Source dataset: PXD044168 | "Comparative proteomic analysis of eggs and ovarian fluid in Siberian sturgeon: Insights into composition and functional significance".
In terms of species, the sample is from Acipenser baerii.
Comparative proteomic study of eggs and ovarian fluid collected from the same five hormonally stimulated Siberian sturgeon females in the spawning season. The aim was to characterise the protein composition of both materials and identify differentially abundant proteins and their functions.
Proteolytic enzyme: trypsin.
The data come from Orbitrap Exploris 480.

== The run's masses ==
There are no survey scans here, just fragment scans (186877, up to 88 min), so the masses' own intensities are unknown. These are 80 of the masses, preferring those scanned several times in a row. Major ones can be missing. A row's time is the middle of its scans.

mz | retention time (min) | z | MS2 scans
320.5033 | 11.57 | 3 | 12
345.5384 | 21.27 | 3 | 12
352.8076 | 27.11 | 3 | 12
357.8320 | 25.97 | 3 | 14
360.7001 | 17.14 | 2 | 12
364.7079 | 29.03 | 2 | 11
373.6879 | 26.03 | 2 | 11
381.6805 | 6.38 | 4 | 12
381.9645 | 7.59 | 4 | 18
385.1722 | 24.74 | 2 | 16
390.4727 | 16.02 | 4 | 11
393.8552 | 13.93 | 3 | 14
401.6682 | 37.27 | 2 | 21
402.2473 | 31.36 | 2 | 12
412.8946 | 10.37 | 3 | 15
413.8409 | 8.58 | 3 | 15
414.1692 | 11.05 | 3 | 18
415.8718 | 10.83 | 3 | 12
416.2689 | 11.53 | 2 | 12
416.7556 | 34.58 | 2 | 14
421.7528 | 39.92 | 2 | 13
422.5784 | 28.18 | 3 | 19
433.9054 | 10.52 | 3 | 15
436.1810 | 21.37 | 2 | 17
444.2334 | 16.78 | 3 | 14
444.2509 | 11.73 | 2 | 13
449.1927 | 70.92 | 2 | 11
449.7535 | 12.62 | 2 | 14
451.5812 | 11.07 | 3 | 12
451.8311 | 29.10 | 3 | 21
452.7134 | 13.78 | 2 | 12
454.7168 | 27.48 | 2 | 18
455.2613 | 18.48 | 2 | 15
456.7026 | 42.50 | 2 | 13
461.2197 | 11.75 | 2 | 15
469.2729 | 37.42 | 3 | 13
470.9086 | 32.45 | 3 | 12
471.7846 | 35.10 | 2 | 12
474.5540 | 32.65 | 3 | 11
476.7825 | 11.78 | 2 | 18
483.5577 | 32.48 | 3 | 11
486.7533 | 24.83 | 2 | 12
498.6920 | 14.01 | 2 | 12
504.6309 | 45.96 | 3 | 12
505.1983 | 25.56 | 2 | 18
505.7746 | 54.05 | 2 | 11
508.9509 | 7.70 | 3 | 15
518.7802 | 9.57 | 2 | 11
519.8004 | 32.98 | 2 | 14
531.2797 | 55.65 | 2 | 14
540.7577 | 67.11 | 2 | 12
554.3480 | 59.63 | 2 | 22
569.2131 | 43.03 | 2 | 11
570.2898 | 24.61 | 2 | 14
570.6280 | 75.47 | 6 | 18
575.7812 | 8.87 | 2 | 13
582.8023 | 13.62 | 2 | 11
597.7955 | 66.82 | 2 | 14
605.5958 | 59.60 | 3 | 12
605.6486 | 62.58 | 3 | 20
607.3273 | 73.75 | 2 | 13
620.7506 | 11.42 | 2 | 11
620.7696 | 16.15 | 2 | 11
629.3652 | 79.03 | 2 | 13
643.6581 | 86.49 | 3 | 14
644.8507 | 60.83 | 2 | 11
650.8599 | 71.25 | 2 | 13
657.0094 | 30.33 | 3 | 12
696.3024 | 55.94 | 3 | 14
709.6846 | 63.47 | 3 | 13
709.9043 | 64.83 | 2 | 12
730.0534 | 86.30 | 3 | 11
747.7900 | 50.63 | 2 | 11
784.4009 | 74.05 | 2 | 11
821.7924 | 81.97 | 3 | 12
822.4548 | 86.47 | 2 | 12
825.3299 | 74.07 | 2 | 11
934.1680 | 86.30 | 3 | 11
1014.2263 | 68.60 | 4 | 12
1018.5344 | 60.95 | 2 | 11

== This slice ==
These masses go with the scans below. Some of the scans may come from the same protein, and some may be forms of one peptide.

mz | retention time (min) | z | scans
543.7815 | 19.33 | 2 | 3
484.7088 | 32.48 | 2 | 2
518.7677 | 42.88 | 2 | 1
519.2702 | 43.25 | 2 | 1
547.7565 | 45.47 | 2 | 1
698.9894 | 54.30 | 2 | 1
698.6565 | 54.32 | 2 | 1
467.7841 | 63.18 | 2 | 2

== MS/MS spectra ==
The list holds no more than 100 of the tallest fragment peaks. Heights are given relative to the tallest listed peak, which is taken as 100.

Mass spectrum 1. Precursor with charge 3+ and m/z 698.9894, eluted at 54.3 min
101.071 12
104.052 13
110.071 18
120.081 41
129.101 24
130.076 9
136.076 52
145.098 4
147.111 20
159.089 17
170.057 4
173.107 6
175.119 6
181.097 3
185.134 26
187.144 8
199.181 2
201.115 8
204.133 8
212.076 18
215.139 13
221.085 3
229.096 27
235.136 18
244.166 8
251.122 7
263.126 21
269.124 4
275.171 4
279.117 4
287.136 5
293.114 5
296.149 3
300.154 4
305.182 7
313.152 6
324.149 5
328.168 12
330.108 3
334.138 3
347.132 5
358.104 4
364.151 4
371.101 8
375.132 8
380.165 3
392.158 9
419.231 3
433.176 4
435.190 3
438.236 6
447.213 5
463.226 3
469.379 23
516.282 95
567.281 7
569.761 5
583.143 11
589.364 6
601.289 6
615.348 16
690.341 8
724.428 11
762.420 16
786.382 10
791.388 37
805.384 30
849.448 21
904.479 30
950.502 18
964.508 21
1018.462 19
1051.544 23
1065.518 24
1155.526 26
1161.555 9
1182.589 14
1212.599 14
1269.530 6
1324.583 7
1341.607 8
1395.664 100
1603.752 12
Ions assigned: 147.111 (y1+ +K); 275.171 (y2+ +Q); 438.236 (y3+ +Y); 601.289 (y4+ +Y); 786.382 (y6+ +GQ); 1018.462 (y8+ +TM); 1155.526 (y9+ +H); 1341.607 (y10+ +W); 1603.752 (y12+ +YV); 229.096 (b2+ +NN); 392.158 (b3+ +Y); 129.101 (y1-H2O+); 569.761 (y9-NH3++); 1324.583 (y10-NH3+); 375.132 (b3-NH3+); 101.071 (Imm-Q); 104.052 (Imm-M); 110.071 (Imm-H); 136.076 (Imm-Y)
Candidate: NNYVYVWHTMGQYYQK with an M+1 precursor
P(correct): 99%
From: Protein QNR-71 (EOD39_2925, A0A444TXF2, Acipenser ruthenus)

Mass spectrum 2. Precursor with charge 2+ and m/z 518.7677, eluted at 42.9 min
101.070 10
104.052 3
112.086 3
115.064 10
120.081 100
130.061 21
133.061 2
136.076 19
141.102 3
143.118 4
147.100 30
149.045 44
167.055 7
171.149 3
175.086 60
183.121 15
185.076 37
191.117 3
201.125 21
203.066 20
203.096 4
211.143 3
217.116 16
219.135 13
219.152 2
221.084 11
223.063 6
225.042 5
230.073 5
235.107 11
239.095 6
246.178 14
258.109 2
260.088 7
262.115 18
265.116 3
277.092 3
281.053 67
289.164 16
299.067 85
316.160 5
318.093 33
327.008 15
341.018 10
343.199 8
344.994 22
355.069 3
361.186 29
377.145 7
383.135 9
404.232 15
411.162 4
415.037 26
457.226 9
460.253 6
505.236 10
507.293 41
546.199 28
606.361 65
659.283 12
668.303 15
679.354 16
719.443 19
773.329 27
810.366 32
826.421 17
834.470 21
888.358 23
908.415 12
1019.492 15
Ions assigned: 246.178 (y2+ +VK); 507.293 (y4+ +FN); 606.361 (y5+ +V); 719.443 (y6+ +I); 834.470 (y7+ +D); 203.066 (b2+ +DS); 318.093 (b3+ +D); 343.199 (y3-NH3+); 361.186 (int. VFN); 460.253 (int. VFNV); 120.081 (Imm-F)
Candidate: DSDIVFNVK
P(correct): 99%
From: Protein QNR-71 (EOD39_2925, A0A444TXF2, Acipenser ruthenus)

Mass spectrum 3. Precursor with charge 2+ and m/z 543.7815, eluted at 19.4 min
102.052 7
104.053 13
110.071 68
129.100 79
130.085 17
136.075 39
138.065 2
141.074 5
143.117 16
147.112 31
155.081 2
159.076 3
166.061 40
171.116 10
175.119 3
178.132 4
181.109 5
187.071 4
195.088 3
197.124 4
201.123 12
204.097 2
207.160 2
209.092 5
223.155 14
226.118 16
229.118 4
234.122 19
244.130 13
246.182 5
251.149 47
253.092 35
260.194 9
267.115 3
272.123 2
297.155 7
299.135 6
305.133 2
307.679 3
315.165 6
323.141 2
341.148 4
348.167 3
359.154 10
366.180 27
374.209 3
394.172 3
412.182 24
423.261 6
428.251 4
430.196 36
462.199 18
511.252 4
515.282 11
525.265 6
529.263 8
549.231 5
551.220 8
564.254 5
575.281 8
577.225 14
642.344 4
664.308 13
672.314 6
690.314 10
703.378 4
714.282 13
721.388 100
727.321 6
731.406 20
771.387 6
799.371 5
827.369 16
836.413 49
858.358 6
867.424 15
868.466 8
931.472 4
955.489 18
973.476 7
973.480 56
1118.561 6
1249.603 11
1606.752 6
Ions assigned: 147.112 (y1+ +K); 260.194 (y2+ +L); 423.261 (y3+ +Y); 721.388 (y6+ +PSN); 836.413 (y7+ +D); 973.476 (y8+ +H); 251.149 (b2+ +IH); 366.180 (b3+ +D); 664.308 (b6+ +PSN); 827.369 (b7+ +Y); 130.085 (y1-NH3+); 703.378 (y6-H2O+); 348.167 (b3-H2O+); 223.155 (a2+); 799.371 (a7+); 299.135 (int. PSN); 462.199 (int. PSNY); 575.281 (int. PSNYL); 110.071 (Imm-H); 136.075 (Imm-Y)
Candidate: IHDPSNYLK
P(correct): 99%
From: Protein QNR-71 (EOD39_2925, A0A444TXF2, Acipenser ruthenus)

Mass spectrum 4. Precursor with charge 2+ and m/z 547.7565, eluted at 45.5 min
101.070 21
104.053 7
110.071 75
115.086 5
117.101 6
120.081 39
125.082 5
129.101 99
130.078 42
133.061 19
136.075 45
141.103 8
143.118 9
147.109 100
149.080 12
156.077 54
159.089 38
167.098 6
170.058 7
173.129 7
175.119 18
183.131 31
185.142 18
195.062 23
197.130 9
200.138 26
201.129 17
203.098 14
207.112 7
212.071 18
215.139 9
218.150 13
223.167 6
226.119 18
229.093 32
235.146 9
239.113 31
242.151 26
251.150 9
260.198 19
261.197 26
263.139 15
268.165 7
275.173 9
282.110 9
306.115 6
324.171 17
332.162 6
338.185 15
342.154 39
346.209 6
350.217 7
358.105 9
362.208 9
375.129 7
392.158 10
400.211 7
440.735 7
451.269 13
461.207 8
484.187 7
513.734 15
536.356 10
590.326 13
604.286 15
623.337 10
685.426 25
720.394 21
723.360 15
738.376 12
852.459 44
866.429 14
Ions assigned: 156.077 (y1+ +H); 342.154 (y2+ +W); 604.286 (y4+ +YV); 866.429 (y6+ +YV); 229.093 (b2+ +NN); 392.158 (b3+ +Y); 375.129 (b3-NH3+); 362.208 (int. VYV); 110.071 (Imm-H); 136.075 (Imm-Y); 159.089 (Imm-W)
Candidate: NNYVYVWH
P(correct): 95%
From: Protein QNR-71 (EOD39_2925, A0A444TXF2, Acipenser ruthenus)

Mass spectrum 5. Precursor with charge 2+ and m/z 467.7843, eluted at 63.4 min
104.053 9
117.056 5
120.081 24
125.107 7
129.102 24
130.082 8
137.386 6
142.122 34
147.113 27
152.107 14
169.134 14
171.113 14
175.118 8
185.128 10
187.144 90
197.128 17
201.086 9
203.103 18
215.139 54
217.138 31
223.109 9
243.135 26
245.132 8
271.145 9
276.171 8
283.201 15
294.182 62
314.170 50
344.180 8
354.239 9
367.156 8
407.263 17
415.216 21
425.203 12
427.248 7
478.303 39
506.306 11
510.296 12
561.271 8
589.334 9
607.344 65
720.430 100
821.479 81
Ions assigned: 147.113 (y1+ +K); 294.182 (y2+ +F); 407.263 (y3+ +I); 478.303 (y4+ +A); 607.344 (y5+ +E); 720.430 (y6+ +I); 821.479 (y7+ +T); 215.139 (b2+ +LT); 129.102 (y1-H2O+); 276.171 (y2-H2O+); 589.334 (y5-H2O+); 197.128 (b2-H2O+); 510.296 (b5-H2O+); 187.144 (a2+); 185.128 (int. AI); 201.086 (int. EA); 243.135 (int. IE); 314.170 (int. IEA); 344.180 (int. TIE); 415.216 (int. TIEA); 120.081 (Imm-F)
Candidate: LTIEAIFK
P(correct): 99%
From: Protein QNR-71 (EOD39_2925, A0A444TXF2, Acipenser ruthenus)

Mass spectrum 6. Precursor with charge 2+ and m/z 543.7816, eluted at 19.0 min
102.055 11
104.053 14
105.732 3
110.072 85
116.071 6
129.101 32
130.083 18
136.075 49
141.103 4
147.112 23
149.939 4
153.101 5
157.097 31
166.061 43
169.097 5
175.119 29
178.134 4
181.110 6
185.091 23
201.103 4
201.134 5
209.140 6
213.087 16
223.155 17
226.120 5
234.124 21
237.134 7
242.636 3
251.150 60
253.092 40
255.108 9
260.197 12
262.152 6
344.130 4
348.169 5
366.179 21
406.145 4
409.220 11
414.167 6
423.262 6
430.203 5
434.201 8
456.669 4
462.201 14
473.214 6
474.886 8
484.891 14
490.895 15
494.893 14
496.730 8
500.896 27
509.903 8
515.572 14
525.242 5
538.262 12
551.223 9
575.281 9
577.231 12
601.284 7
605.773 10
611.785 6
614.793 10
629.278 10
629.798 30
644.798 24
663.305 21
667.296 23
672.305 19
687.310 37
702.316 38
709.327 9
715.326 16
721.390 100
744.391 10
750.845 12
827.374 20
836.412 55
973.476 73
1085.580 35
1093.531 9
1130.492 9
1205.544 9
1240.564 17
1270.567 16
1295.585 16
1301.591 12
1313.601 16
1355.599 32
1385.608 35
Same precursor as scan 3 and at about the same time. Shared peaks include scan 3's b3+, b7+, y1+, y2+, y3+, y6+, y7+ and y8+.
Ions assigned: 147.112 (y1+ +K); 260.197 (y2+ +L); 423.262 (y3+ +Y); 721.390 (y6+ +PSN); 836.412 (y7+ +D); 973.476 (y8+ +H); 251.150 (b2+ +IH); 366.179 (b3+ +D); 827.374 (b7+); 129.101 (y1-H2O+); 348.169 (b3-H2O+); 223.155 (a2+); 462.201 (int. PSNY); 575.281 (int. PSNYL); 110.072 (Imm-H); 136.075 (Imm-Y)
Candidate: IHDPSNYLK
P(correct): 99%
From: Protein QNR-71 (EOD39_2925, A0A444TXF2, Acipenser ruthenus)

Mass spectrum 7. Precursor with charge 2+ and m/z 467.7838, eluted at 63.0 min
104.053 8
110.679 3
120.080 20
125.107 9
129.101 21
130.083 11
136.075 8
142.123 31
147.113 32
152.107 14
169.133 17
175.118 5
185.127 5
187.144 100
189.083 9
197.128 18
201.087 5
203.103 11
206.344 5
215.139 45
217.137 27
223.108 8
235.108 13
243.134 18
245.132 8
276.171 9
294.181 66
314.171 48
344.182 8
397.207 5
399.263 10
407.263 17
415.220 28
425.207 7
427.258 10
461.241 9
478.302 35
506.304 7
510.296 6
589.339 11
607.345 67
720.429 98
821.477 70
The same precursor as scan 5 and at about the same time. Recurring here: that scan's b2+, y1+, y2+, y3+, y4+, y5+, y6+ and y7+.
Ions assigned: 147.113 (y1+ +K); 294.181 (y2+ +F); 407.263 (y3+ +I); 478.302 (y4+ +A); 607.345 (y5+ +E); 720.429 (y6+ +I); 821.477 (y7+ +T); 215.139 (b2+ +LT); 129.101 (y1-H2O+); 276.171 (y2-H2O+); 589.339 (y5-H2O+); 197.128 (b2-H2O+); 510.296 (b5-H2O+); 187.144 (a2+); 185.127 (int. AI); 201.087 (int. EA); 243.134 (int. IE); 314.171 (int. IEA); 344.182 (int. TIE); 415.220 (int. TIEA); 427.258 (int. IEAI); 461.241 (int. EAIF); 120.080 (Imm-F)
Candidate: LTIEAIFK
P(correct): 99%
From: Protein QNR-71 (EOD39_2925, A0A444TXF2, Acipenser ruthenus)

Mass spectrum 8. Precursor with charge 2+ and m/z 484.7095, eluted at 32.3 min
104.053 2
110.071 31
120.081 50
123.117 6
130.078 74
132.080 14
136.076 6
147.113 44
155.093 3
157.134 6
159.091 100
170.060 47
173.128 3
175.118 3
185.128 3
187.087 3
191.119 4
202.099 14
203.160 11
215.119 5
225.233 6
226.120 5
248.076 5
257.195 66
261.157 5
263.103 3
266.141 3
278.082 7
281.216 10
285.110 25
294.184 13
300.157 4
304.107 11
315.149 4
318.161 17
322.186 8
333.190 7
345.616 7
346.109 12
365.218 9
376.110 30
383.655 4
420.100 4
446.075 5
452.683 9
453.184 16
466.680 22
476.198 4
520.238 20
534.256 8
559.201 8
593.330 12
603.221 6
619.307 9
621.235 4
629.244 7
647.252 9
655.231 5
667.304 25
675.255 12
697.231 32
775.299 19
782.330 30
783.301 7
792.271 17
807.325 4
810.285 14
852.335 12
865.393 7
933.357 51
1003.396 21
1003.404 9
Ions assigned: 147.113 (y1+ +K); 261.157 (y2+ +N); 520.238 (y5+ +SDG); 667.304 (y6+ +F); 782.330 (y7+ +D); 476.198 (prec-NH3++); 120.081 (Imm-F); 159.091 (Imm-W)
Candidate: WDFSDGNK
P(correct): 80%
Alternatives: something unlisted - 20%
From: Protein QNR-71 (EOD39_2925, A0A444TXF2, Acipenser ruthenus), if the peptide is right

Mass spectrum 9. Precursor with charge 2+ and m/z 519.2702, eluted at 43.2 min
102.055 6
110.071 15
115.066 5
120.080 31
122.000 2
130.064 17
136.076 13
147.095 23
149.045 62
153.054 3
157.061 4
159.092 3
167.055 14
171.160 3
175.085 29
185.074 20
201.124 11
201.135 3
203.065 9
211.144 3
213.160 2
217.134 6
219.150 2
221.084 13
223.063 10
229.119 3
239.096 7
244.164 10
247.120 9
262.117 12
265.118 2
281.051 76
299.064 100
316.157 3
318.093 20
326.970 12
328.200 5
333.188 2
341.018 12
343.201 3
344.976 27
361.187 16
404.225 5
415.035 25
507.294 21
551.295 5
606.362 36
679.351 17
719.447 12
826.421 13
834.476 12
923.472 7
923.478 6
Ions assigned: 507.294 (y4+); 606.362 (y5+ +V); 719.447 (y6+ +I); 834.476 (y7+ +D); 203.065 (b2+ +DS); 318.093 (b3+ +D); 343.201 (y3-NH3+); 120.080 (Imm-F)
Candidate: DSDIVFNVK with an M+1 precursor
P(correct): 98%
From: Protein QNR-71 (EOD39_2925, A0A444TXF2, Acipenser ruthenus)

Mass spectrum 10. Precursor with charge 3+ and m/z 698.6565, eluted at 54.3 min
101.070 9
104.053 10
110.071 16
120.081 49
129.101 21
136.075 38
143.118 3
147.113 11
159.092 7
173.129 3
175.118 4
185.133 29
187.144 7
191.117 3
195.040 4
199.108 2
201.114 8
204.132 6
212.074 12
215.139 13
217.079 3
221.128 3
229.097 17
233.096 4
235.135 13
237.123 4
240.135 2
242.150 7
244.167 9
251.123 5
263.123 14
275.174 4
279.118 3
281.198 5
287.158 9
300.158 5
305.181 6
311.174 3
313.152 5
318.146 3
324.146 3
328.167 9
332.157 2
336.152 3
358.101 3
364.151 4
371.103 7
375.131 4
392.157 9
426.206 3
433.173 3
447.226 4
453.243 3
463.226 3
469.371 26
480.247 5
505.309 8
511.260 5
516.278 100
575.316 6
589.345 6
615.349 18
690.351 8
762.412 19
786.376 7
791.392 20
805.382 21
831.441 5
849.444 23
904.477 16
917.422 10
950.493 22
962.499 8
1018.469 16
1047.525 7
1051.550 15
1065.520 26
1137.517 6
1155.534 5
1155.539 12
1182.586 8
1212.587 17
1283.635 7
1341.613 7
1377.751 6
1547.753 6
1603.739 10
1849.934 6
Compared with scan 4, this peptide measures about 999.45 Da heavier. Recurring here: scan 4's b2+ and b3+. Moved by the same mass: that scan's y1+ to 1155.534 (y9+ here), y2+ to 1341.613 (y10+ here), y4+ to 1603.739 (y12+ here).
Ions assigned: 147.113 (y1+ +K); 275.174 (y2+ +Q); 786.376 (y6+); 917.422 (y7+ +M); 1018.469 (y8+ +T); 1155.534 (y9+ +H); 1341.613 (y10+ +W); 1603.739 (y12+ +YV); 229.097 (b2+ +NN); 392.157 (b3+ +Y); 129.101 (y1-H2O+); 1137.517 (y9-H2O+); 375.131 (b3-NH3+); 101.070 (Imm-Q); 104.053 (Imm-M); 110.071 (Imm-H); 136.075 (Imm-Y); 159.092 (Imm-W)
Candidate: NNYVYVWHTMGQYYQK
P(correct): 99%
From: Protein QNR-71 (EOD39_2925, A0A444TXF2, Acipenser ruthenus)

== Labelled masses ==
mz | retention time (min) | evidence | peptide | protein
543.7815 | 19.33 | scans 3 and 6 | IHDPSNYLK | Protein QNR-71 (A0A444TXF2)
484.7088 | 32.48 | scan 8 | WDFSDGNK (uncertain) | Protein QNR-71 (A0A444TXF2), if the peptide is right
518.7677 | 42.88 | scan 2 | DSDIVFNVK | Protein QNR-71 (A0A444TXF2)
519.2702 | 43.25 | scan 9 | DSDIVFNVK with an M+1 precursor | Protein QNR-71 (A0A444TXF2)
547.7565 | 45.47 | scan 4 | NNYVYVWH | Protein QNR-71 (A0A444TXF2)
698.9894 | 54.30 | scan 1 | NNYVYVWHTMGQYYQK with an M+1 precursor | Protein QNR-71 (A0A444TXF2)
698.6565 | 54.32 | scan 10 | NNYVYVWHTMGQYYQK | Protein QNR-71 (A0A444TXF2)
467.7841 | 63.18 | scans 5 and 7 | LTIEAIFK | Protein QNR-71 (A0A444TXF2)

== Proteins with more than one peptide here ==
- Scans 1, 2, 3, 4, 5, 6, 7, 9 and 10: 5 peptides of Protein QNR-71 (EOD39_2925, A0A444TXF2, Acipenser ruthenus). These scans cover residues 130-145, 272-289 and 326-333 of its 632 residues. Scan 8 may belong here too.